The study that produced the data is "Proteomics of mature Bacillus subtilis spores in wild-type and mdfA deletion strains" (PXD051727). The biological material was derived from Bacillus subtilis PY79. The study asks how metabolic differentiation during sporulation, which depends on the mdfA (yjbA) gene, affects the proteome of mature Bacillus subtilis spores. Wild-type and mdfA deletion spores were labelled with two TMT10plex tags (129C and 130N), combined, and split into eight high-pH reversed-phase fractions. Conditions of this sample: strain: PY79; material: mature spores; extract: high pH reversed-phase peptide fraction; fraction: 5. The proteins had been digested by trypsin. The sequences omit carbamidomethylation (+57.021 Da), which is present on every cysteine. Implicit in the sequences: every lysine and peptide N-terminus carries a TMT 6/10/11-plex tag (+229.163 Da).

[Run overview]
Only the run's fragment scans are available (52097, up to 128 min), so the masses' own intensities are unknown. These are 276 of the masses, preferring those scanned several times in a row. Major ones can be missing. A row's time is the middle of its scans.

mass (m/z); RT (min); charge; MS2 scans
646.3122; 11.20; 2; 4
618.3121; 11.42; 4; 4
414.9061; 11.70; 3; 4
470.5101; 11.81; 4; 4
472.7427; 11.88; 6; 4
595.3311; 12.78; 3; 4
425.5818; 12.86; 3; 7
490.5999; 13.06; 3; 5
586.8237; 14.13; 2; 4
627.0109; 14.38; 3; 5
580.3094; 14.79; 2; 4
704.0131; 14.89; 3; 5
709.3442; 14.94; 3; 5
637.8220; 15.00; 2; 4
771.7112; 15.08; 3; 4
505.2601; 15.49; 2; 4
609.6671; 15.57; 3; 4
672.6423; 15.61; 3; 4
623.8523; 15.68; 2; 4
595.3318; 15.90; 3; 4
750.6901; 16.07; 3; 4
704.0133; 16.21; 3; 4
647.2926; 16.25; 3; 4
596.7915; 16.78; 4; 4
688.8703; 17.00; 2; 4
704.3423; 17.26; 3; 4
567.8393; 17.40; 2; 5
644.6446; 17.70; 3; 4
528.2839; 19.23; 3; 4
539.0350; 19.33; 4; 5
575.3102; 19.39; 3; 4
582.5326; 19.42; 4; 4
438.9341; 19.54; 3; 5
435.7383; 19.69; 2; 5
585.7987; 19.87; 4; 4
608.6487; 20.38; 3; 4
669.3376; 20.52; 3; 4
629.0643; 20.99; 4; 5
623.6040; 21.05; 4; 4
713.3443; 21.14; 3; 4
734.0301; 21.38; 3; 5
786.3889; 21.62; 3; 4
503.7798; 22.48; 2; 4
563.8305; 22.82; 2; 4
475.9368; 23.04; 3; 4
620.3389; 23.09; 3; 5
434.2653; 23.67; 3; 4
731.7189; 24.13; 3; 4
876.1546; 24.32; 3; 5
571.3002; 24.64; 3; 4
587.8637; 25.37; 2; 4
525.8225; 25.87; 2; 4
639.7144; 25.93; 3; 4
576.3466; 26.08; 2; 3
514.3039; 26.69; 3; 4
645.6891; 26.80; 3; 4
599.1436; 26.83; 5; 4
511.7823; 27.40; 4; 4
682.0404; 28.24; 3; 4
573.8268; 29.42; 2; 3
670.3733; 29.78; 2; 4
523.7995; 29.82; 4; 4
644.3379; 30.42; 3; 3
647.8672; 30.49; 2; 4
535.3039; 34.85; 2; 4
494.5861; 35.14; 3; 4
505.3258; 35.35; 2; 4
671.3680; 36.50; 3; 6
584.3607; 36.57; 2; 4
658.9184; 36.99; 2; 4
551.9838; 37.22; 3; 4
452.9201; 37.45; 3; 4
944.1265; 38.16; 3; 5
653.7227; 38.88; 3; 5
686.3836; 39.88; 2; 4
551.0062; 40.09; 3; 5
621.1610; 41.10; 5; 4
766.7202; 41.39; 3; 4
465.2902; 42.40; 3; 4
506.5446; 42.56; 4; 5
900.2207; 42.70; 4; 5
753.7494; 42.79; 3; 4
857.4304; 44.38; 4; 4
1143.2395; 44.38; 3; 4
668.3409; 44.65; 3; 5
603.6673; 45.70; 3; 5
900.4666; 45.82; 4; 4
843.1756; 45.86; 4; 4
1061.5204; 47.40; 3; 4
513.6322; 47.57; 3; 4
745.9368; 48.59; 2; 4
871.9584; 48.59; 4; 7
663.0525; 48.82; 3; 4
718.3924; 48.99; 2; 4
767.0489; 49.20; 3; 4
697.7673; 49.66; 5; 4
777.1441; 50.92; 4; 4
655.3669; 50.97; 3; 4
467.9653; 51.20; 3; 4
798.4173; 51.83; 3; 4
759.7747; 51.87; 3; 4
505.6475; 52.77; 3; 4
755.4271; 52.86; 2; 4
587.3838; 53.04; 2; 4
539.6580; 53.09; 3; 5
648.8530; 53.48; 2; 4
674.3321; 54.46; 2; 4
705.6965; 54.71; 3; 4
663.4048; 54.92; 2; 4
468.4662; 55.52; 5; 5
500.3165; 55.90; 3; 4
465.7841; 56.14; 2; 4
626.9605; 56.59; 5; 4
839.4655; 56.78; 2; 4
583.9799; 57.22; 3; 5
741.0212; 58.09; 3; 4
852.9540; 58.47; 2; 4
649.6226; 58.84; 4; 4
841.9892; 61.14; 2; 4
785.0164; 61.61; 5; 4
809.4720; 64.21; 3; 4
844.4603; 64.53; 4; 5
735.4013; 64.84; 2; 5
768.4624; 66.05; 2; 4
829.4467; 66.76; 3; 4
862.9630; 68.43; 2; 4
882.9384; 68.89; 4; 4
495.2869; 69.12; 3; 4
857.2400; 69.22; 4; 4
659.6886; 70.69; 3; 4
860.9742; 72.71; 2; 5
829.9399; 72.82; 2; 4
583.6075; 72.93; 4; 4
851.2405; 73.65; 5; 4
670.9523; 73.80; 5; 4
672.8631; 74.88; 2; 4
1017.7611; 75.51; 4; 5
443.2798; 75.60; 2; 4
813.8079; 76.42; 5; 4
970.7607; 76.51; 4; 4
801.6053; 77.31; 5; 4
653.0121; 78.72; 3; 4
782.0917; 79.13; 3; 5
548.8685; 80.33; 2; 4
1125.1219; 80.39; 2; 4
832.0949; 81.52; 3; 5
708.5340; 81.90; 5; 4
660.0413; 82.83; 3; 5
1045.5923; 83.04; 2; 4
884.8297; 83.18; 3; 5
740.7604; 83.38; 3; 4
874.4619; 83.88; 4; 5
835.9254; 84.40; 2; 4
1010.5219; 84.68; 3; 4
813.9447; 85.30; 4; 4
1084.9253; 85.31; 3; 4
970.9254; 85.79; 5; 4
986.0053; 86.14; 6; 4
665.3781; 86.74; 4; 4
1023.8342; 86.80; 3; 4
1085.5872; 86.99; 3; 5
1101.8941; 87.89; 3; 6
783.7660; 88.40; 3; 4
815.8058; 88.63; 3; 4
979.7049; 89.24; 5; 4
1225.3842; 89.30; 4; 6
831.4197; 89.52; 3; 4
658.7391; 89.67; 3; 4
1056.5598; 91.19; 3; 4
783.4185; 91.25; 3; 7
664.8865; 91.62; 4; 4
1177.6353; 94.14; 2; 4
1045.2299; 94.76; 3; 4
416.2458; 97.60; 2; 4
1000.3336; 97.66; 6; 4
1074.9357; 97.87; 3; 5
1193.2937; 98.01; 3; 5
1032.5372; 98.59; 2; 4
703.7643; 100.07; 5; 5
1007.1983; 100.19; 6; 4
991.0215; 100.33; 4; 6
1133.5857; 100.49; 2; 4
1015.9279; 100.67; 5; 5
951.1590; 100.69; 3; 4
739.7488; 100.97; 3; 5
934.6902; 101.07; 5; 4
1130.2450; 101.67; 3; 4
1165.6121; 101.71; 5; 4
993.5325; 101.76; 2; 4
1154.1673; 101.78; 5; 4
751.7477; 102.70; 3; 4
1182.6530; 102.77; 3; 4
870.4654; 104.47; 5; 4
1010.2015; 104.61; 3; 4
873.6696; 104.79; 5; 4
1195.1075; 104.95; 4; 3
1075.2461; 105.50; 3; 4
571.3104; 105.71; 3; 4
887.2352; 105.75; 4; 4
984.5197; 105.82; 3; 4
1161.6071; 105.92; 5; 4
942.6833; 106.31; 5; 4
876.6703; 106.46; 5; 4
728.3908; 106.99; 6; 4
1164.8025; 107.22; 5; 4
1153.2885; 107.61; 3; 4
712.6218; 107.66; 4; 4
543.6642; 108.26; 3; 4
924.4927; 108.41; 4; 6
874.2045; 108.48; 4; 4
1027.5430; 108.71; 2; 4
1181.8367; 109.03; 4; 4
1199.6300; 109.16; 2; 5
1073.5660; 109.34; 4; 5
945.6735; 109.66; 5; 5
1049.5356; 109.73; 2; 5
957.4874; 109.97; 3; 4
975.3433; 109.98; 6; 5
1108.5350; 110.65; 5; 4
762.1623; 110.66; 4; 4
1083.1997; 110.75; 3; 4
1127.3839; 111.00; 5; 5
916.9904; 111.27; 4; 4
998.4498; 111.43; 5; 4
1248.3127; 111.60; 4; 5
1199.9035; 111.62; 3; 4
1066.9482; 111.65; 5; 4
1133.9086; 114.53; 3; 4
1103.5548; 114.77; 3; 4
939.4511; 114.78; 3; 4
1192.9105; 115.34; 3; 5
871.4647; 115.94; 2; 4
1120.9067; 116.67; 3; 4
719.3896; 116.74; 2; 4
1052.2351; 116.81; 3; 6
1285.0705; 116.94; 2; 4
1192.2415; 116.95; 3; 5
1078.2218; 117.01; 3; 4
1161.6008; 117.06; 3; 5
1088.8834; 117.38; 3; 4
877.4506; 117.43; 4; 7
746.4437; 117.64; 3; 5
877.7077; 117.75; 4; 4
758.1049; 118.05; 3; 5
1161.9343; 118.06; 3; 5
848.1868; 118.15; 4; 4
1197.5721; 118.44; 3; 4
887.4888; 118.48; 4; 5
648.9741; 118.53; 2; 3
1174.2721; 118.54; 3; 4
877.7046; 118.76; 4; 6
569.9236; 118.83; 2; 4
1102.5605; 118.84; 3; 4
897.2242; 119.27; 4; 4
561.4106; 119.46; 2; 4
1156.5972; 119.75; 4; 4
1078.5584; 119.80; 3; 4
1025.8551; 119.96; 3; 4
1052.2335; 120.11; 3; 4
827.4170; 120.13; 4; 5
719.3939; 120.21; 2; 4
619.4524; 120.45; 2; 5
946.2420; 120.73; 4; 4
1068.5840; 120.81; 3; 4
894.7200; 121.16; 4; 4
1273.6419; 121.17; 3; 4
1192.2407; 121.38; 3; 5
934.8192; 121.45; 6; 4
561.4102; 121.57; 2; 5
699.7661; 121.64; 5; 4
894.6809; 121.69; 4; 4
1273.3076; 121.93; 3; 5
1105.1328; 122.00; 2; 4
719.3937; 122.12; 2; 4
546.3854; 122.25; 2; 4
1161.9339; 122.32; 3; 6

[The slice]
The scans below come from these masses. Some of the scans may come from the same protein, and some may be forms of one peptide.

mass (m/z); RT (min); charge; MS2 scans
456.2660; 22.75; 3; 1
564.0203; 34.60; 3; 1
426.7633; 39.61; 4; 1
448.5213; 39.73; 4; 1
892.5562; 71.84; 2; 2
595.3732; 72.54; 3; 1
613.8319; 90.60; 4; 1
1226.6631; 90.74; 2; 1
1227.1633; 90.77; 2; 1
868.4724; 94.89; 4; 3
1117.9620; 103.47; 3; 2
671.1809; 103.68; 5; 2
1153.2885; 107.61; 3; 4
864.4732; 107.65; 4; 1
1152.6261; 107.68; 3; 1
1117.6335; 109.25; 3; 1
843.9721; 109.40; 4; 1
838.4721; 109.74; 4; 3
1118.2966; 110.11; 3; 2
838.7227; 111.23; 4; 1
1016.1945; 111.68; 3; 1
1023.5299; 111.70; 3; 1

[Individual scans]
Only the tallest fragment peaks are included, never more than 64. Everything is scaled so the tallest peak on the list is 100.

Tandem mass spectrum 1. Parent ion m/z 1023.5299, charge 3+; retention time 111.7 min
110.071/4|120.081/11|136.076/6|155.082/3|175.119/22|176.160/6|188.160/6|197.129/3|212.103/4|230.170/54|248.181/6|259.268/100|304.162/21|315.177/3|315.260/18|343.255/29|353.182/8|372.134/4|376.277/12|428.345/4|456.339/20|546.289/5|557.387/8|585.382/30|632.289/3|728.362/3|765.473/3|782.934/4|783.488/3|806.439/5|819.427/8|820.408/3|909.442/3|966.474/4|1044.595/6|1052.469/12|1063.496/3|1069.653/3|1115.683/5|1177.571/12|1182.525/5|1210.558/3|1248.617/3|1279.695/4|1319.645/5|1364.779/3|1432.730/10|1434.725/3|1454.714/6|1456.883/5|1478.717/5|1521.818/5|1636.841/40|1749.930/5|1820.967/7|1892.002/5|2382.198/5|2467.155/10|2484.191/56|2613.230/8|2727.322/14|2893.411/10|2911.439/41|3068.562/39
Possible identities: {"LLEPTFGGVNLEDIAAPNCFIIEER with a sodium ion in place of a proton (+21.982 Da) (unlocalised)": 0.90}
Labelled peaks:
  175.119 y1
  304.162 y2
  546.289 y4
  806.439 y6
  966.474 y7
  1177.571 y9
  1248.617 y10
  1319.645 y11
  1432.730 y12
  2484.191 y22
  2613.230 y23
  909.442 y24+++
  343.255 b1
  456.339 b2
  585.382 b3
  783.488 b5
  1044.595 b8
  1521.818 b12
  1636.841 b13
  1749.930 b14
  1820.967 b15
  1892.002 b16
  1063.496 y8-NH3
  2467.155 y22-NH3
  765.473 b5-H2O
  315.260 a1
  428.345 a2
  557.387 a3
  3068.562 prec
  212.103 internal-PN
  372.134 internal-PNC
  632.289 internal-PNCFI
  120.081 immonium F
  230.170 intact tag

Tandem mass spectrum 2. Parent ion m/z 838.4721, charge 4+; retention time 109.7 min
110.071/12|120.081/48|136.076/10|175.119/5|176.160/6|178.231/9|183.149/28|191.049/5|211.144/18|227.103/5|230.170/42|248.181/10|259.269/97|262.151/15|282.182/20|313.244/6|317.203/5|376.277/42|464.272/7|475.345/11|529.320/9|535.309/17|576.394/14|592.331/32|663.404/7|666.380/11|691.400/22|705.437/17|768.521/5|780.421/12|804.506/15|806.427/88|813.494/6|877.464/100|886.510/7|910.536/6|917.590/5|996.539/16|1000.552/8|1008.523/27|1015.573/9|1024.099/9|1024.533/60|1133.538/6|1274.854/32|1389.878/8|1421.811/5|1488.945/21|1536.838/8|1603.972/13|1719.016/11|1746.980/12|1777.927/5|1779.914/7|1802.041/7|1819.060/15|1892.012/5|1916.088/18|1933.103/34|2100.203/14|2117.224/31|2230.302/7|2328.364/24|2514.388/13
Possible identities: {"SFAGVDAFPIALNTNDVDKIVETVK": 0.99}
Labelled peaks:
  376.277 y1
  475.345 y2
  576.394 y3
  705.437 y4
  804.506 y5
  917.590 y6
  1274.854 y7
  1389.878 y8
  1488.945 y9
  1603.972 y10
  1819.060 y12
  1933.103 y13
  2117.224 y15
  2230.302 y16
  317.203 b1
  464.272 b2
  535.309 b3
  592.331 b4
  691.400 b5
  806.427 b6
  877.464 b7
  1024.533 b8
  1802.041 y12-NH3
  1916.088 y13-NH3
  2100.203 y15-NH3
  663.404 a5
  996.539 a8
  183.149 internal-PI-CO
  211.144 internal-PI
  282.182 internal-PIA
  120.081 immonium F
  230.170 intact tag

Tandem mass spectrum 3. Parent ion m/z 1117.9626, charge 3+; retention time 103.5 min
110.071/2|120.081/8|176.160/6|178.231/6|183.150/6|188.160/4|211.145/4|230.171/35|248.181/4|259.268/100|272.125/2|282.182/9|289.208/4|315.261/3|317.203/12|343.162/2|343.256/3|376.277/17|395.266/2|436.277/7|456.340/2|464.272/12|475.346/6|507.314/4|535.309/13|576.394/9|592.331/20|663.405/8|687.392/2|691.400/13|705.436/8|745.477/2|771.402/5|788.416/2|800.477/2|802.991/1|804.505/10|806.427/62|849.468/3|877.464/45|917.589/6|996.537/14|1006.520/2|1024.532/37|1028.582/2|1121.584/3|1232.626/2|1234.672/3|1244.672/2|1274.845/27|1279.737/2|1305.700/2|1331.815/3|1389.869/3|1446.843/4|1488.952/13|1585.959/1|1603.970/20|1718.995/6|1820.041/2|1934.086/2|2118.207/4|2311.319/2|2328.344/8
Compared with scan 2, the neutral mass is about 1.01 Da heavier. Recurring here: that scan's y3, y4, y5, y6, y7, y8, y9 and y10. Shifted by that mass: scan 2's y12 to 1820.041, y13 to 1934.086, y15 to 2118.207.
Possible identities: {"SFAGVDAFPIALNTN(deam)DVDKIVETVK": 0.99}
Labelled peaks:
  376.277 y1
  475.346 y2
  576.394 y3
  705.436 y4
  804.505 y5
  917.589 y6
  1274.845 y7
  1389.869 y8
  1488.952 y9
  1603.970 y10
  1718.995 y11
  1820.041 y12
  1934.086 y13
  2118.207 y15
  2328.344 y17
  317.203 b1
  464.272 b2
  535.309 b3
  592.331 b4
  691.400 b5
  806.427 b6
  877.464 b7
  1024.532 b8
  1121.584 b9
  1234.672 b10
  1305.700 b11
  1585.959 y10-H2O
  2311.319 y17-NH3
  788.416 b6-H2O
  1006.520 b8-H2O
  289.208 a1
  436.277 a2
  507.314 a3
  663.405 a5
  849.468 a7
  996.537 a8
  183.150 internal-PI-CO
  211.145 internal-PI
  272.125 internal-GVD
  282.182 internal-PIA
  343.162 internal-AGVD
  395.266 internal-PIAL
  687.392 internal-DVDK
  120.081 immonium F
  230.171 intact tag

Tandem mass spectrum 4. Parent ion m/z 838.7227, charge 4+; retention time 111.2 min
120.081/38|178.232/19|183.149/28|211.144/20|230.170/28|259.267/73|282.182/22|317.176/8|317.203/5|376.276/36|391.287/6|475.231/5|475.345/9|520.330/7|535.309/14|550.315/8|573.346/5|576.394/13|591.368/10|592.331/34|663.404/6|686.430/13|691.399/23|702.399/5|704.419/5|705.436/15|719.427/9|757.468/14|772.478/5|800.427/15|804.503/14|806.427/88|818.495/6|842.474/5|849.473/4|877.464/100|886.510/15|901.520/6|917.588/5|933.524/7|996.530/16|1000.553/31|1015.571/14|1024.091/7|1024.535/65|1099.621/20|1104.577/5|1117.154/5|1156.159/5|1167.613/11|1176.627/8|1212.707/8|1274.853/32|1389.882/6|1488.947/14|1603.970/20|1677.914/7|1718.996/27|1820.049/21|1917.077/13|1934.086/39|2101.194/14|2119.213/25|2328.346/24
The same neutral mass as scan 3, at another charge, but 8 min later. Shared peaks include that scan's y7, y8, y9, y10, y11, y12, y13 and y17.
Possible identities: {"SFAGVDAFPIALNTN(deam)DVDKIVETVK": 0.75, "SFAGVDAFPIALN(deam)TNDVDKIVETVK": 0.20}
Same sequence; the site is what is uncertain.
Labelled peaks for the first candidate:
  376.276 y1
  475.345 y2
  576.394 y3
  705.436 y4
  804.503 y5
  917.588 y6
  1274.853 y7
  1389.882 y8
  1488.947 y9
  1603.970 y10
  1718.996 y11
  1820.049 y12
  1934.086 y13
  1024.091 y14++
  2328.346 y17
  317.203 b1
  535.309 b3
  592.331 b4
  691.399 b5
  806.427 b6
  877.464 b7
  1024.535 b8
  686.430 y8-H2O++
  901.520 y12-H2O++
  1917.077 y13-NH3
  1015.571 y14-NH3++
  2101.194 y15-NH3
  1156.159 y17-NH3++
  663.404 a5
  849.473 a7
  183.149 internal-PI-CO
  211.144 internal-PI
  282.182 internal-PIA
  120.081 immonium F
  230.170 intact tag

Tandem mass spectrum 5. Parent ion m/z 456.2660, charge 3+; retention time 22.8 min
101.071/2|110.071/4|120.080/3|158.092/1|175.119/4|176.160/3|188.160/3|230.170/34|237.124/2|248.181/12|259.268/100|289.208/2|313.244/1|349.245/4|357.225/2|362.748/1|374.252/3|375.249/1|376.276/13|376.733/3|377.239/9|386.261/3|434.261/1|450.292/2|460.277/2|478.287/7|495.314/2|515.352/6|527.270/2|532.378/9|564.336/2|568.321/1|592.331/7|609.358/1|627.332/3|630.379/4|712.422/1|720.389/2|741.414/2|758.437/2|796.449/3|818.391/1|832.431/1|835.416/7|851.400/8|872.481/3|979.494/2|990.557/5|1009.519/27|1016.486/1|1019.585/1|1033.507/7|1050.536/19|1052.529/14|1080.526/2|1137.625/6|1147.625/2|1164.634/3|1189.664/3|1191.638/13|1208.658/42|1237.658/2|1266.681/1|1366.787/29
Possible identities: {"FTNQDRK": 0.99}
Labelled peaks:
  376.276 y1
  532.378 y2
  990.557 y6
  377.239 b1
  478.287 b2
  592.331 b3
  720.389 b4
  835.416 b5
  515.352 y2-NH3
  630.379 y3-NH3
  758.437 y4-NH3
  872.481 y5-NH3
  460.277 b2-H2O
  818.391 b5-NH3
  349.245 a1
  450.292 a2
  564.336 a3
  1366.787 prec
  101.071 immonium Q
  120.080 immonium F
  230.170 intact tag

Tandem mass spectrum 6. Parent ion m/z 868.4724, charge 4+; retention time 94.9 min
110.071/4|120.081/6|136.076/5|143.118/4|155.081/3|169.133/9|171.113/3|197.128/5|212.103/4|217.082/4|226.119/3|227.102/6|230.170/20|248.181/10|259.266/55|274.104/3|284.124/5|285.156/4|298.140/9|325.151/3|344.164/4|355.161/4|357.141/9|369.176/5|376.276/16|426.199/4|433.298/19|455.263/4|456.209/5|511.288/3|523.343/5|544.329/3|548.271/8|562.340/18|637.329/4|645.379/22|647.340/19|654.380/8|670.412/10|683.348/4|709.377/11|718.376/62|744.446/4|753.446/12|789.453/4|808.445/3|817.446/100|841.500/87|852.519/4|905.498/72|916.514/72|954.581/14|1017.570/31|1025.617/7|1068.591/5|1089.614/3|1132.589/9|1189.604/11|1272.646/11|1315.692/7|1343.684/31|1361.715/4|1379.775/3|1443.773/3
Possible identities: {"GNM(ox)VAVVTDGTAVLGLGNIGPEAALPVM(ox)EGK": 0.99}
Labelled peaks:
  376.276 y1
  433.298 y2
  562.340 y3
  709.377 y4
  808.445 y5
  905.498 y6
  1089.614 y8
  1443.773 y12
  548.271 b3
  647.340 b4
  718.376 b5
  817.446 b6
  916.514 b7
  1017.570 b8
  1132.589 b9
  1189.604 b10
  544.329 y3-H2O
  645.379 y4-CH4SO
  744.446 y5-CH4SO
  841.500 y6-CH4SO
  954.581 y7-CH4SO
  1025.617 y8-CH4SO
  1379.775 y12-CH4SO
  654.380 b5-CH4SO
  753.446 b6-CH4SO
  852.519 b7-CH4SO
  1068.591 b9-CH4SO
  1272.646 b11-H2O
  1343.684 b12-H2O
  789.453 a6
  143.118 internal-VA-CO
  155.081 internal-GP
  169.133 internal-PV-CO
  171.113 internal-VA
  197.128 internal-PV
  217.082 internal-TD
  227.102 internal-PE
  274.104 internal-TDG
  284.124 internal-GPE
  285.156 internal-LGN
  298.140 internal-PEA
  344.164 internal-PVM(ox)
  355.161 internal-GPEA
  369.176 internal-PEAA
  230.170 intact tag

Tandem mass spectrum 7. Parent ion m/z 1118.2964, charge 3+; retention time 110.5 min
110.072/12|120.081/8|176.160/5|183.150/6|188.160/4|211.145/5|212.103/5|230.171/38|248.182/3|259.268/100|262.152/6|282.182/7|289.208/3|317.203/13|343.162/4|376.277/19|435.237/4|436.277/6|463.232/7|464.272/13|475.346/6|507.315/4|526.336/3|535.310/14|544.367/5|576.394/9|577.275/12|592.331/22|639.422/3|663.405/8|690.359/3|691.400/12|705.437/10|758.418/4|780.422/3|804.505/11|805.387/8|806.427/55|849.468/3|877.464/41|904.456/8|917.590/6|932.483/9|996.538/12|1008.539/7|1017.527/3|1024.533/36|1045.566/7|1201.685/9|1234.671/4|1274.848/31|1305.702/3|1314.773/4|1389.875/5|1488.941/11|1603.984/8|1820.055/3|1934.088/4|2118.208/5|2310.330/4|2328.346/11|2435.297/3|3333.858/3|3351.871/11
Possible identities: {"SFAGVDAFPIALNTN(deam)DVDKIVETVK isolated at M+1": 0.75, "SFAGVDAFPIALN(deam)TNDVDKIVETVK isolated at M+1": 0.15}
Labelled peaks for the first candidate:
  376.277 y1
  475.346 y2
  576.394 y3
  705.437 y4
  804.505 y5
  917.590 y6
  1274.848 y7
  1389.875 y8
  1488.941 y9
  1603.984 y10
  1820.055 y12
  1934.088 y13
  2118.208 y15
  2328.346 y17
  317.203 b1
  464.272 b2
  535.310 b3
  592.331 b4
  691.400 b5
  806.427 b6
  877.464 b7
  1024.533 b8
  1234.671 b10
  1305.702 b11
  2435.297 b19
  2310.330 y17-H2O
  289.208 a1
  436.277 a2
  507.315 a3
  663.405 a5
  849.468 a7
  996.538 a8
  3351.871 prec
  183.150 internal-PI-CO
  211.145 internal-PI
  282.182 internal-PIA
  343.162 internal-AGVD
  120.081 immonium F
  230.171 intact tag

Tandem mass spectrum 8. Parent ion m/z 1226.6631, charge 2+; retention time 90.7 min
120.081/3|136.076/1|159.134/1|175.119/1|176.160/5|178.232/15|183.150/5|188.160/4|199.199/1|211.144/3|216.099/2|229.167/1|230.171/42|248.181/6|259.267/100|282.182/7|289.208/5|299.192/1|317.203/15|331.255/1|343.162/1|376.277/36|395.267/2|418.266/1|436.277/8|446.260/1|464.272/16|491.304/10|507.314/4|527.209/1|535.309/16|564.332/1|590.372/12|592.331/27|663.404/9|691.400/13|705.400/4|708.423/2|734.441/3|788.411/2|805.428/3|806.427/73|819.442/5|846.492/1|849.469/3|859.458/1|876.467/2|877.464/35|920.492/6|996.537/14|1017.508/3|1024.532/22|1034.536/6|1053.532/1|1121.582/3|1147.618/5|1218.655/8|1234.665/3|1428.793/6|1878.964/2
Relative to scan 2, the neutral mass is about 898.55 Da lighter. Recurring here: that scan's b2, b3, b4, b5, b6, b7, b8 and y1. Shifted by that mass: scan 2's y12 to 920.492 (y6 here), y13 to 1034.536 (y7 here), y15 to 1218.655 (y9 here).
Possible identities: {"SFAGVDAFPIALNTNDVDK": 0.99}
Labelled peaks:
  376.277 y1
  491.304 y2
  590.372 y3
  705.400 y4
  819.442 y5
  920.492 y6
  1034.536 y7
  1147.618 y8
  1218.655 y9
  1428.793 y11
  317.203 b1
  464.272 b2
  535.309 b3
  592.331 b4
  691.400 b5
  806.427 b6
  877.464 b7
  1024.532 b8
  1121.582 b9
  1234.665 b10
  1017.508 y7-NH3
  446.260 b2-H2O
  788.411 b6-H2O
  859.458 b7-H2O
  289.208 a1
  436.277 a2
  507.314 a3
  564.332 a4
  663.404 a5
  849.469 a7
  996.537 a8
  183.150 internal-PI-CO
  211.144 internal-PI
  216.099 internal-NT
  282.182 internal-PIA
  343.162 internal-AGVD
  395.267 internal-PIAL
  120.081 immonium F
  230.171 intact tag

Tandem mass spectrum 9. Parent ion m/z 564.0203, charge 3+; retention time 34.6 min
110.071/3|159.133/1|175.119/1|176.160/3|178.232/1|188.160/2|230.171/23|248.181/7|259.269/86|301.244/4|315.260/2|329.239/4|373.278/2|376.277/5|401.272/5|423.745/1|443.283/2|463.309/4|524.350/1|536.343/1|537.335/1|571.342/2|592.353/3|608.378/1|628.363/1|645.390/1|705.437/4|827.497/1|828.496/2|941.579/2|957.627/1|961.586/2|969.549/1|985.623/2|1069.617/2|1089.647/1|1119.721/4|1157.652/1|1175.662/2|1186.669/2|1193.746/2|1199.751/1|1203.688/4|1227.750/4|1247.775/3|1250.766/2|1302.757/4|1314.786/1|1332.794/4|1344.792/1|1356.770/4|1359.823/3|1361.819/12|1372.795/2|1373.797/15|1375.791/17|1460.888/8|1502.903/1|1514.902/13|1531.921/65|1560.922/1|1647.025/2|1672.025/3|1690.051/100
Possible identities: {"VNQGKLESK": 0.90}
Labelled peaks:
  376.277 y1
  463.309 y2
  592.353 y3
  705.437 y4
  1119.721 y6
  1247.775 y7
  1361.819 y8
  329.239 b1
  443.283 b2
  571.342 b3
  628.363 b4
  985.623 b5
  1227.750 b7
  1314.786 b8
  1344.792 y8-NH3
  301.244 a1
  957.627 a5
  1199.751 a7
  1690.051 prec
  230.171 intact tag

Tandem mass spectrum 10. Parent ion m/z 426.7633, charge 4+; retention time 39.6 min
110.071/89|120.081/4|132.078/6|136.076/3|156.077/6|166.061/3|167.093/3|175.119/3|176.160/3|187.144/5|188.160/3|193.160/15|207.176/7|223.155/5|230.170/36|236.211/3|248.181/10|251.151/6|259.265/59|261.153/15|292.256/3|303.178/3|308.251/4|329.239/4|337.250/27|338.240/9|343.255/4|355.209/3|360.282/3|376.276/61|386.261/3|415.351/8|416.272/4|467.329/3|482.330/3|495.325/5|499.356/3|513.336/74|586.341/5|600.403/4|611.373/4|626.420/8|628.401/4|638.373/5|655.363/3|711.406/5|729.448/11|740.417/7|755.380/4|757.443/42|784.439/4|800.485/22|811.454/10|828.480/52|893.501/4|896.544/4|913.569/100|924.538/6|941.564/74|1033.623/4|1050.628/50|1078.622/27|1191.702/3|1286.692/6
Possible identities: {"LREEALHLHK": 0.99}
Labelled peaks:
  376.276 y1
  513.336 y2
  626.420 y3
  343.255 b1
  499.356 b2
  628.401 b3
  757.443 b4
  828.480 b5
  941.564 b6
  1078.622 b7
  1191.702 b8
  495.325 y2-H2O
  482.330 b2-NH3
  611.373 b3-NH3
  740.417 b4-NH3
  811.454 b5-NH3
  924.538 b6-NH3
  600.403 a3
  729.448 a4
  800.485 a5
  913.569 a6
  1050.628 a7
  223.155 internal-LH-CO
  251.151 internal-LH
  110.071 immonium H
  230.170 intact tag

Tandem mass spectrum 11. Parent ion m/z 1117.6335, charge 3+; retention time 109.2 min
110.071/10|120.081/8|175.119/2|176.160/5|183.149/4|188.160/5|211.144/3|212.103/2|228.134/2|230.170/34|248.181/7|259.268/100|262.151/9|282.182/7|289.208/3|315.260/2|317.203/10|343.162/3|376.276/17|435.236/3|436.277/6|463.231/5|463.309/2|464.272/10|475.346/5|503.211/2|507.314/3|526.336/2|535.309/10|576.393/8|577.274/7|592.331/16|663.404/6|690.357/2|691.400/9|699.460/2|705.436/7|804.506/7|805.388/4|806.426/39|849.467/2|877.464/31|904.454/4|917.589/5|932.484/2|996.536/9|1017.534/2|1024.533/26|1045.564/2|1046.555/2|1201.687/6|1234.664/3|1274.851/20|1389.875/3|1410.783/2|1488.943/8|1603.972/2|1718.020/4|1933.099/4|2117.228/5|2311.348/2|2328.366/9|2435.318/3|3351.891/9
The same neutral mass as scan 2, in a different charge state and at about the same time. The peaks in common include that scan's y5, y6, y7, y8, y9, y10, y13 and y15.
Possible identities: {"SFAGVDAFPIALNTNDVDKIVETVK": 0.99}
Labelled peaks:
  376.276 y1
  475.346 y2
  576.393 y3
  705.436 y4
  804.506 y5
  917.589 y6
  1274.851 y7
  1389.875 y8
  1488.943 y9
  1603.972 y10
  1718.020 y11
  1933.099 y13
  2117.228 y15
  317.203 b1
  464.272 b2
  535.309 b3
  592.331 b4
  691.400 b5
  806.426 b6
  877.464 b7
  1024.533 b8
  1234.664 b10
  289.208 a1
  436.277 a2
  507.314 a3
  663.404 a5
  849.467 a7
  996.536 a8
  183.149 internal-PI-CO
  211.144 internal-PI
  228.134 internal-LN
  282.182 internal-PIA
  343.162 internal-AGVD
  699.460 internal-KIVE
  120.081 immonium F
  230.170 intact tag

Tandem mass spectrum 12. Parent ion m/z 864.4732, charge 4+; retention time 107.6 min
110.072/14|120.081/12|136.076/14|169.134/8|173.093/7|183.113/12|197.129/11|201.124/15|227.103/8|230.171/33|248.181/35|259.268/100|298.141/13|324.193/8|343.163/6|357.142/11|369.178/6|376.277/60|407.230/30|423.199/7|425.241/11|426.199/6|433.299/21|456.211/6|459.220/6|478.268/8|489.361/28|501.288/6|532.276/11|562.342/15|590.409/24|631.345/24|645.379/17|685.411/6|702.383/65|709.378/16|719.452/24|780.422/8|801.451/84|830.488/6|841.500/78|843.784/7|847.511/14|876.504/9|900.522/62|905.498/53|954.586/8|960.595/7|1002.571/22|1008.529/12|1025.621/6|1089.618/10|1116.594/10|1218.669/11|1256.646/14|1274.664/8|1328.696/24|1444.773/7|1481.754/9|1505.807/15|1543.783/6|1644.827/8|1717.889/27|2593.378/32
Relative to scan 6, this peptide measures about 16.00 Da lighter. The peaks in common include scan 6's y1, y2, y3, y4, y6 and y8. Moved by the same mass: scan 6's b3 to 532.276, b4 to 631.345, b5 to 702.383, b6 to 801.451, b7 to 900.522.
Possible identities: {"GNMVAVVTDGTAVLGLGNIGPEAALPVM(ox)EGK": 0.90}
Labelled peaks:
  376.277 y1
  433.299 y2
  562.342 y3
  709.378 y4
  905.498 y6
  1089.618 y8
  532.276 b3
  631.345 b4
  702.383 b5
  801.451 b6
  900.522 b7
  1116.594 b9
  1274.664 b11
  1444.773 b13
  645.379 y4-CH4SO
  841.500 y6-CH4SO
  954.586 y7-CH4SO
  501.288 y7-NH3++
  1025.621 y8-CH4SO
  1256.646 b11-H2O
  298.141 internal-PEA
  369.178 internal-PEAA
  230.171 intact tag

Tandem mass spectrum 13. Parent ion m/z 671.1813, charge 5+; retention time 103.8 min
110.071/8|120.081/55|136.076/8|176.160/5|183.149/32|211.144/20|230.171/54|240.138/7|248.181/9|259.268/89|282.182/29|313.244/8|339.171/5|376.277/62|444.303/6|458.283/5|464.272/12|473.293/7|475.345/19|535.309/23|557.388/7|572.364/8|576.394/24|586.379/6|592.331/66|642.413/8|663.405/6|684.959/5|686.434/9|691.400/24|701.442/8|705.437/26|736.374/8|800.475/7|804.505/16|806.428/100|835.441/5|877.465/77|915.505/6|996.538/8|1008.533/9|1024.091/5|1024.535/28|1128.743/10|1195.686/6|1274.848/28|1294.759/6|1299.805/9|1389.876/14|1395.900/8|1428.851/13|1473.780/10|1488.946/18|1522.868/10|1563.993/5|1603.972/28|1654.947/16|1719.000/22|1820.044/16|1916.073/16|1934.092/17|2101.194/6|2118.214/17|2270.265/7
Same neutral mass as scan 3, in a different charge state and at about the same time. Recurring here: that scan's y7, y8, y9, y10, y11, y12, y13 and y15.
Possible identities: {"SFAGVDAFPIALNTN(deam)DVDKIVETVK": 0.70, "SFAGVDAFPIALN(deam)TNDVDKIVETVK": 0.25}
Same sequence; the site is what is uncertain.
Labelled peaks for the first candidate:
  376.277 y1
  475.345 y2
  576.394 y3
  705.437 y4
  804.505 y5
  1274.848 y7
  1389.876 y8
  1488.946 y9
  1603.972 y10
  1719.000 y11
  1820.044 y12
  1934.092 y13
  1024.091 y14++
  2118.214 y15
  464.272 b2
  535.309 b3
  592.331 b4
  691.400 b5
  806.428 b6
  877.465 b7
  1024.535 b8
  686.434 y8-H2O++
  1916.073 y13-H2O
  2101.194 y15-NH3
  663.405 a5
  996.538 a8
  183.149 internal-PI-CO
  211.144 internal-PI
  282.182 internal-PIA
  473.293 internal-DK
  572.364 internal-VDK
  586.379 internal-DKI
  120.081 immonium F
  230.171 intact tag

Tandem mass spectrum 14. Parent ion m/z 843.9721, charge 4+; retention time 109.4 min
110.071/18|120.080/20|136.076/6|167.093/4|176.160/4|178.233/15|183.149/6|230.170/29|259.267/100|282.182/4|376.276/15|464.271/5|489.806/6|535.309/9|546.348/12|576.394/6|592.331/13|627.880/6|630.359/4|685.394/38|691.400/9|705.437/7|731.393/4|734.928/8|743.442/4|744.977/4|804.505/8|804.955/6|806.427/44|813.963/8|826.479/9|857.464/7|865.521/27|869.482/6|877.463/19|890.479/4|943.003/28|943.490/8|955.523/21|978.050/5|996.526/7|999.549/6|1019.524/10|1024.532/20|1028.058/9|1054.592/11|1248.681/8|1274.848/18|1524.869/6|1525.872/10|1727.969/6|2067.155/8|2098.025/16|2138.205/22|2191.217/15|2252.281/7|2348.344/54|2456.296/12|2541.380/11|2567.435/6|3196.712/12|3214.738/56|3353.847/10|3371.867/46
Relative to scan 11, this peptide measures about 21.98 Da heavier. Recurring here: scan 11's b6, b7, b8, y1, y3, y4, y5 and y7.
Possible identities: {"SFAGVDAFPIALNTNDVDKIVETVK with a sodium ion in place of a proton (+21.982 Da); the site is not settled": 0.90}
Labelled peaks:
  376.276 y1
  576.394 y3
  705.437 y4
  804.505 y5
  1274.848 y7
  744.977 y9++
  978.050 y13++
  2252.281 y16
  2567.435 y19
  464.271 b2
  535.309 b3
  592.331 b4
  691.400 b5
  806.427 b6
  877.463 b7
  1024.532 b8
  2456.296 b19
  282.182 internal-PIA
  120.080 immonium F
  230.170 intact tag

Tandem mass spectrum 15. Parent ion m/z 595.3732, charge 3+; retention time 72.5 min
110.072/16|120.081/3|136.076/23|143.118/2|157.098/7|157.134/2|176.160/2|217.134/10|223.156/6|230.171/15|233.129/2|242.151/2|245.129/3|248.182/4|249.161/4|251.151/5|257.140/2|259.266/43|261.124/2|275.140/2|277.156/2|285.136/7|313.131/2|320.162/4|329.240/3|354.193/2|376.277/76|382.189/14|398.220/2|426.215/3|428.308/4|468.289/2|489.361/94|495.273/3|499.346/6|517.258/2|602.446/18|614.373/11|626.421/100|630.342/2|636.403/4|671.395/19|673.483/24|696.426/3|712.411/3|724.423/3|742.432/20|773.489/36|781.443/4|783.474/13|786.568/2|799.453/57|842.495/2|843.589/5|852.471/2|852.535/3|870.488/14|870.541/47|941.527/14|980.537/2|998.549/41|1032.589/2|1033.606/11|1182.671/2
Possible identities: {"VVAN(deam)GAGAAGIAIIK": 0.99}
Labelled peaks:
  376.277 y1
  489.361 y2
  602.446 y3
  673.483 y4
  786.568 y5
  843.589 y6
  329.240 b1
  428.308 b2
  499.346 b3
  614.373 b4
  671.395 b5
  742.432 b6
  799.453 b7
  870.488 b8
  941.527 b9
  998.549 b10
  1182.671 b12
  724.423 b6-H2O
  781.443 b7-H2O
  980.537 b10-H2O
  842.495 a8
  242.151 internal-AGI
  230.171 intact tag

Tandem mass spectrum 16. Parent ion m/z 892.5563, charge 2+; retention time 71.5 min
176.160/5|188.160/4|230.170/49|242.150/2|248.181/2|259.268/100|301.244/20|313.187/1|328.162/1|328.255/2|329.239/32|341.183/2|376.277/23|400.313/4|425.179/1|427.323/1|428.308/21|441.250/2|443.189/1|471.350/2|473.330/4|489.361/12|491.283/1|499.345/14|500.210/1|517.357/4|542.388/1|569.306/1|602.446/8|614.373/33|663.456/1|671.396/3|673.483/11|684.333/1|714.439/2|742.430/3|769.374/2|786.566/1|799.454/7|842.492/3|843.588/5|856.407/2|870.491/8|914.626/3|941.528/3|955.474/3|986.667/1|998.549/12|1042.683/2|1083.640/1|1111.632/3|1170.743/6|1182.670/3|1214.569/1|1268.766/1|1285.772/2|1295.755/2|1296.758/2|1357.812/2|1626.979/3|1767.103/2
The same neutral mass as scan 15, at another charge. Recurring here: that scan's b10, b12, y1, y2, y3, y4, y5 and y6.
Possible identities: {"VVAN(deam)GAGAAGIAIIK": 0.99}
Labelled peaks:
  376.277 y1
  489.361 y2
  602.446 y3
  673.483 y4
  786.566 y5
  843.588 y6
  914.626 y7
  1042.683 y9
  1170.743 y11
  1285.772 y12
  329.239 b1
  428.308 b2
  499.345 b3
  614.373 b4
  671.396 b5
  742.430 b6
  799.454 b7
  870.491 b8
  941.528 b9
  998.549 b10
  1111.632 b11
  1182.670 b12
  1295.755 b13
  301.244 a1
  400.313 a2
  471.350 a3
  714.439 a6
  842.492 a8
  1083.640 a11
  242.150 internal-AGI
  313.187 internal-AAGI
  230.170 intact tag
  1296.758 b13 isotope

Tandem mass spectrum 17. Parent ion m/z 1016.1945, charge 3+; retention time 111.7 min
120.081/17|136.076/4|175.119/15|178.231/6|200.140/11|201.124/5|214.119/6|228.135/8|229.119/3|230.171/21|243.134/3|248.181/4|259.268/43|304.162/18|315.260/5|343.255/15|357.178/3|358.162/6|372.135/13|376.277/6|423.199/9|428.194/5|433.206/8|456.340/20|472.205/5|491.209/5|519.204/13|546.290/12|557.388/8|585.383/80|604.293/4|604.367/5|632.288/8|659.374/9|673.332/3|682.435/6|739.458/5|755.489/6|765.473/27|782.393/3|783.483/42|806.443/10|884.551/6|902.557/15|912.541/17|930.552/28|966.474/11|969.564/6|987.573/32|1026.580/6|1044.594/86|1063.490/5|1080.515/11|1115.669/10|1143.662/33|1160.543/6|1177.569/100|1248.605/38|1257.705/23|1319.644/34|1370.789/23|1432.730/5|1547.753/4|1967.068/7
Compared with scan 1, this peptide measures about 22.01 Da lighter. Shared peaks include scan 1's y2, y4, y6, y7, y9, y10, y11 and y12.
Possible identities: {"LLEPTFGGVNLEDIAAPNCFIIEER": 0.99}
Labelled peaks:
  175.119 y1
  304.162 y2
  433.206 y3
  546.290 y4
  659.374 y5
  806.443 y6
  966.474 y7
  1080.515 y8
  1177.569 y9
  1248.605 y10
  1319.644 y11
  1432.730 y12
  1547.753 y13
  343.255 b1
  456.340 b2
  585.383 b3
  682.435 b4
  783.483 b5
  930.552 b6
  987.573 b7
  1044.594 b8
  1143.662 b9
  1257.705 b10
  1370.789 b11
  1967.068 b17
  1063.490 y8-NH3
  1160.543 y9-NH3
  765.473 b5-H2O
  912.541 b6-H2O
  969.564 b7-H2O
  1026.580 b8-H2O
  315.260 a1
  557.388 a3
  755.489 a5
  902.557 a6
  1115.669 a9
  200.140 internal-NL-CO
  201.124 internal-DI-CO
  214.119 internal-VN
  228.135 internal-NL
  229.119 internal-DI
  243.134 internal-LE
  357.178 internal-NLE
  358.162 internal-LED
  372.135 internal-PNC
  472.205 internal-NLED
  519.204 internal-PNCF
  632.288 internal-PNCFI
  120.081 immonium F
  230.171 intact tag

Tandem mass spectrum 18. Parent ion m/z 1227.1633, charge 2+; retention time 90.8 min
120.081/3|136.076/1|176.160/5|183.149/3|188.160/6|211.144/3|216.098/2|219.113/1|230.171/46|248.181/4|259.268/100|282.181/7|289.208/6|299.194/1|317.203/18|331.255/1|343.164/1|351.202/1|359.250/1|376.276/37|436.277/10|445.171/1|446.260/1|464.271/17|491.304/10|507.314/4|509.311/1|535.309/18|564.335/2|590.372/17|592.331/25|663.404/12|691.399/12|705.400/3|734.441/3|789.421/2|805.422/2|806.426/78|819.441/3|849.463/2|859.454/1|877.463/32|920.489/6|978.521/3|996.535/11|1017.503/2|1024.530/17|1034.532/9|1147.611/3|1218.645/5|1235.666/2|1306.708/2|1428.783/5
Possible identities: {"SFAGVDAFPIALNTNDVDK isolated at M+1": 0.99}
Labelled peaks:
  376.276 y1
  491.304 y2
  590.372 y3
  705.400 y4
  819.441 y5
  920.489 y6
  1034.532 y7
  1147.611 y8
  1218.645 y9
  1428.783 y11
  317.203 b1
  464.271 b2
  535.309 b3
  592.331 b4
  691.399 b5
  806.426 b6
  877.463 b7
  1024.530 b8
  359.250 y1-NH3
  1017.503 y7-NH3
  446.260 b2-H2O
  859.454 b7-H2O
  289.208 a1
  436.277 a2
  507.314 a3
  564.335 a4
  663.404 a5
  849.463 a7
  996.535 a8
  183.149 internal-PI-CO
  211.144 internal-PI
  216.098 internal-NT
  219.113 internal-FA
  282.181 internal-PIA
  343.164 internal-AGVD
  445.171 internal-NTND
  509.311 internal-PIALN
  120.081 immonium F
  230.171 intact tag

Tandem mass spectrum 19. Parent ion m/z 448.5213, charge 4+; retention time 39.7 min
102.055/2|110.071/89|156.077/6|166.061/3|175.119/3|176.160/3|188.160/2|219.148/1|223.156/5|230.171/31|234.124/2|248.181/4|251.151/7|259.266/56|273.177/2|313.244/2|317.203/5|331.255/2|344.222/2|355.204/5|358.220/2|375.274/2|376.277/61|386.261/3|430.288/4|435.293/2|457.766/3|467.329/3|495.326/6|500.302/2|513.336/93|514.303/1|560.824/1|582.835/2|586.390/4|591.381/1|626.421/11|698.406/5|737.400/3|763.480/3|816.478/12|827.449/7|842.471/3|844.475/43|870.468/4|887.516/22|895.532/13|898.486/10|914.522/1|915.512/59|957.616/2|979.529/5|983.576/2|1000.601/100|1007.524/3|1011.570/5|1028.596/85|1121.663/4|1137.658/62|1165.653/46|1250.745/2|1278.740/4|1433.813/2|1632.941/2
Compared with scan 10, the neutral mass is about 87.03 Da heavier. Shared peaks include scan 10's y1, y2 and y3. Moved by the same mass: scan 10's b1 to 430.288 (b2 here), b2 to 586.390 (b3 here), b4 to 844.475 (b5 here), b5 to 915.512 (b6 here), b6 to 1028.596 (b7 here).
Possible identities: {"SLREEALHLHK": 0.99}
Labelled peaks:
  376.277 y1
  513.336 y2
  626.421 y3
  763.480 y4
  317.203 b1
  430.288 b2
  586.390 b3
  358.220 b4++
  844.475 b5
  915.512 b6
  1028.596 b7
  1165.653 b8
  1278.740 b9
  495.326 y2-H2O
  698.406 b4-NH3
  827.449 b5-NH3
  898.486 b6-NH3
  1011.570 b7-NH3
  816.478 a5
  887.516 a6
  1000.601 a7
  1137.658 a8
  1250.745 a9
  223.156 internal-LH-CO
  251.151 internal-LH
  102.055 immonium E
  110.071 immonium H
  230.171 intact tag

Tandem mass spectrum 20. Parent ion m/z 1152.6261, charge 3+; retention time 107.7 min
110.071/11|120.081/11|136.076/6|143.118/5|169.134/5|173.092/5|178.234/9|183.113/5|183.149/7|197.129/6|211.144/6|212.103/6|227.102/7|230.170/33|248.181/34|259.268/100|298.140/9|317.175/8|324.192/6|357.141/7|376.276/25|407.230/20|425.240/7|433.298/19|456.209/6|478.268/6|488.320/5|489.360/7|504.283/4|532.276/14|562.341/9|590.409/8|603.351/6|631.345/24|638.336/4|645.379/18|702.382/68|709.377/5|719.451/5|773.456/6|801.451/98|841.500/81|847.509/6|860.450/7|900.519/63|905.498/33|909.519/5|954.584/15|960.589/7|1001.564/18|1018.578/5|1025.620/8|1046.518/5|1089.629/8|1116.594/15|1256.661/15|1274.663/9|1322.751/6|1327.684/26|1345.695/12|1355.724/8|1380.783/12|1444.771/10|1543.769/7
Possible identities: {"GNMVAVVTDGTAVLGLGNIGPEAALPVM(ox)EGK isolated at M+1": 0.70, "GNMVAVVTDGTAVLGLGN(deam)IGPEAALPVM(ox)EGK": 0.25}
Either deamidation, or the instrument picked a heavier isotope.
Labelled peaks for the first candidate:
  376.276 y1
  433.298 y2
  562.341 y3
  709.377 y4
  905.498 y6
  1018.578 y7
  1089.629 y8
  532.276 b3
  631.345 b4
  702.382 b5
  801.451 b6
  900.519 b7
  1001.564 b8
  1116.594 b9
  1274.663 b11
  1345.695 b12
  1444.771 b13
  645.379 y4-CH4SO
  841.500 y6-CH4SO
  954.584 y7-CH4SO
  1025.620 y8-CH4SO
  1322.751 y11-CH4SO
  1256.661 b11-H2O
  1327.684 b12-H2O
  504.283 a3
  603.351 a4
  773.456 a6
  169.134 internal-PV-CO
  173.092 internal-TA
  183.149 internal-LP-CO
  197.129 internal-PV
  211.144 internal-LP
  227.102 internal-PE
  298.140 internal-PEA
  230.170 intact tag

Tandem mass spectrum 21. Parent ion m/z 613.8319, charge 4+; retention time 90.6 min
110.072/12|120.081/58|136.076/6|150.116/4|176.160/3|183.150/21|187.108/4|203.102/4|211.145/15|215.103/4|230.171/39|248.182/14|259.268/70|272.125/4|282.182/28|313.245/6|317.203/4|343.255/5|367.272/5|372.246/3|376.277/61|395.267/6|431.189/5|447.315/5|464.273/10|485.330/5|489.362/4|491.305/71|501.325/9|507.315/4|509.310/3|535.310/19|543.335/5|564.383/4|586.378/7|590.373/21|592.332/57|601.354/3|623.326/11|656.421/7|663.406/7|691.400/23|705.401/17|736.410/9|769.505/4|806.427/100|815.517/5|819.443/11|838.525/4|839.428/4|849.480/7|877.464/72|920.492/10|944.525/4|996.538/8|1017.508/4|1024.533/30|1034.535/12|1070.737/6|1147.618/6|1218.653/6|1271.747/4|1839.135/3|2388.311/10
Same neutral mass as scan 8, in a different charge state and at about the same time. Recurring here: that scan's y2, y3, y4, y5, y6, y7, y8 and y9.
Possible identities: {"SFAGVDAFPIALNTNDVDK": 0.99}
Labelled peaks:
  376.277 y1
  491.305 y2
  590.373 y3
  705.401 y4
  819.443 y5
  920.492 y6
  1034.535 y7
  1147.618 y8
  1218.653 y9
  317.203 b1
  464.273 b2
  535.310 b3
  592.332 b4
  691.400 b5
  806.427 b6
  877.464 b7
  1024.533 b8
  1017.508 y7-NH3
  507.315 a3
  663.406 a5
  996.538 a8
  183.150 internal-PI-CO
  187.108 internal-VD-CO
  211.145 internal-PI
  215.103 internal-VD
  272.125 internal-GVD
  282.182 internal-PIA
  395.267 internal-PIAL
  509.310 internal-PIALN
  120.081 immonium F
  230.171 intact tag

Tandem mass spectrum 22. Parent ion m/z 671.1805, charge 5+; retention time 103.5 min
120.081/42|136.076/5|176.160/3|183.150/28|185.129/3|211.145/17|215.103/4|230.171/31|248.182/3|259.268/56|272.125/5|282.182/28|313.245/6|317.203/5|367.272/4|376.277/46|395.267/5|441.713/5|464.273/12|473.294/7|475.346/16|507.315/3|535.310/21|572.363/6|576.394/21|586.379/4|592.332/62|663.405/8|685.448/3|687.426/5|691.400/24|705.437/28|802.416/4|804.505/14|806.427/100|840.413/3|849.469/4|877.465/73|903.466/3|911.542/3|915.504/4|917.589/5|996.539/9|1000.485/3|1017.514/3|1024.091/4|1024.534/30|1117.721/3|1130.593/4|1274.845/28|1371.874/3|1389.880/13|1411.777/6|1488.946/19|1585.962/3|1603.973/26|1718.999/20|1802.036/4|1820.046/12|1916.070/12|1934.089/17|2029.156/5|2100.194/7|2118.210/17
Same neutral mass as scan 3, at another charge and at about the same time. Shared peaks include that scan's y7, y8, y9, y10, y11, y12, y13 and y15.
Possible identities: {"SFAGVDAFPIALNTN(deam)DVDKIVETVK": 0.90, "SFAGVDAFPIALN(deam)TNDVDKIVETVK": 0.10}
Same sequence; the site is what is uncertain.
Labelled peaks for the first candidate:
  376.277 y1
  475.346 y2
  576.394 y3
  705.437 y4
  804.505 y5
  917.589 y6
  1274.845 y7
  1389.880 y8
  1488.946 y9
  1603.973 y10
  1718.999 y11
  1820.046 y12
  1934.089 y13
  1024.091 y14++
  2118.210 y15
  317.203 b1
  464.273 b2
  535.310 b3
  592.332 b4
  691.400 b5
  806.427 b6
  877.465 b7
  1024.534 b8
  687.426 y4-H2O
  1371.874 y8-H2O
  1585.962 y10-H2O
  1802.036 y12-H2O
  1916.070 y13-H2O
  2029.156 y14-H2O
  2100.194 y15-H2O
  507.315 a3
  663.405 a5
  849.469 a7
  996.539 a8
  183.150 internal-PI-CO
  185.129 internal-IA
  211.145 internal-PI
  215.103 internal-VD
  272.125 internal-GVD
  282.182 internal-PIA
  395.267 internal-PIAL
  473.294 internal-DK
  572.363 internal-VDK
  586.379 internal-DKI
  685.448 internal-VDKI
  120.081 immonium F
  230.171 intact tag

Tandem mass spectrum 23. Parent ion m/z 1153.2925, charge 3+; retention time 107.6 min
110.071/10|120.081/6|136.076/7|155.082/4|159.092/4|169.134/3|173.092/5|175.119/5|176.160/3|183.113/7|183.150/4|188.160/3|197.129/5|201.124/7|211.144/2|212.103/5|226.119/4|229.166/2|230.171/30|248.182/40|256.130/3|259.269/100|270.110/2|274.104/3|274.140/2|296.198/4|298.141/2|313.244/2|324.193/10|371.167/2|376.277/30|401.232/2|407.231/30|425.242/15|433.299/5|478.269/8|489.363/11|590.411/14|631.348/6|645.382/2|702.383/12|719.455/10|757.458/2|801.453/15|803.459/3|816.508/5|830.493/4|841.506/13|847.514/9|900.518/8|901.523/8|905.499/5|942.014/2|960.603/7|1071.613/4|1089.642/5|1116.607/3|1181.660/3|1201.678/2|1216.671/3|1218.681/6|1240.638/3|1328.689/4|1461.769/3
Possible identities: {"GNMVAVVTDGTAVLGLGN(deam)IGPEAALPVM(ox)EGK isolated at M+2": 0.65, "GNMVAVVTDGTAVLGLGNIGPEAALPVM(ox)EGK isolated at M+3": 0.25}
Either deamidation, or the instrument picked a heavier isotope.
Labelled peaks for the first candidate:
  376.277 y1
  433.299 y2
  905.499 y6
  401.232 b2
  631.348 b4
  702.383 b5
  801.453 b6
  900.518 b7
  1116.607 b9
  645.382 y4-CH4SO
  841.506 y6-CH4SO
  1071.613 y8-H2O
  1328.689 b12-NH3
  230.171 intact tag
  901.523 b7 isotope

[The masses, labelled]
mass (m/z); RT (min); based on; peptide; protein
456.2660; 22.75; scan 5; FTNQDRK; ytsJ
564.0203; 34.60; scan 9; VNQGKLESK; ytsJ
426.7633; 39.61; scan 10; LREEALHLHK; ytsJ
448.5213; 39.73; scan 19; SLREEALHLHK; ytsJ
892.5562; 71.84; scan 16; VVAN(deam)GAGAAGIAIIK; ytsJ
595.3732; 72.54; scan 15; VVAN(deam)GAGAAGIAIIK; ytsJ
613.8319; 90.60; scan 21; SFAGVDAFPIALNTNDVDK; ytsJ
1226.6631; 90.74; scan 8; SFAGVDAFPIALNTNDVDK; ytsJ
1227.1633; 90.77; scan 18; SFAGVDAFPIALNTNDVDK isolated at M+1; ytsJ
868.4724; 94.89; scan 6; GNM(ox)VAVVTDGTAVLGLGNIGPEAALPVM(ox)EGK; ytsJ
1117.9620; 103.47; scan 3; SFAGVDAFPIALNTN(deam)DVDKIVETVK; ytsJ
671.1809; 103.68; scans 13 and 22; SFAGVDAFPIALNTN(deam)DVDKIVETVK (site uncertain); ytsJ
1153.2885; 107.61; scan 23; GNMVAVVTDGTAVLGLGN(deam)IGPEAALPVM(ox)EGK isolated at M+2 (uncertain); ytsJ
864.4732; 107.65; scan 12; GNMVAVVTDGTAVLGLGNIGPEAALPVM(ox)EGK; ytsJ
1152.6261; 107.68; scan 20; GNMVAVVTDGTAVLGLGNIGPEAALPVM(ox)EGK isolated at M+1 (uncertain); ytsJ
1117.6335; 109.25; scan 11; SFAGVDAFPIALNTNDVDKIVETVK; ytsJ
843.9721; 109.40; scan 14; SFAGVDAFPIALNTNDVDKIVETVK and a sodium ion in place of a proton (+21.982 Da), position not fixed by the fragments; ytsJ
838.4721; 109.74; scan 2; SFAGVDAFPIALNTNDVDKIVETVK; ytsJ
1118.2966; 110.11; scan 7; SFAGVDAFPIALNTN(deam)DVDKIVETVK isolated at M+1 (uncertain); ytsJ
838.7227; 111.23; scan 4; SFAGVDAFPIALNTN(deam)DVDKIVETVK (site uncertain); ytsJ
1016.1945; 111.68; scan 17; LLEPTFGGVNLEDIAAPNCFIIEER; ytsJ
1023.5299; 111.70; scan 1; LLEPTFGGVNLEDIAAPNCFIIEER with a sodium ion in place of a proton (+21.982 Da) (unlocalised); ytsJ

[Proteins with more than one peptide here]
- Scans 1, 2, 3, 4, 5, 6, 7, 8, 9, 10, 11, 12, 13, 14, 15, 16, 17, 18, 19, 20, 21, 22 and 23: 9 peptides of Bifunctional malic/malolactic enzyme (ytsJ, O34962). These scans cover residues 2-21, 61-91, 97-146, 187-201 and 238-244 of its 410 residues.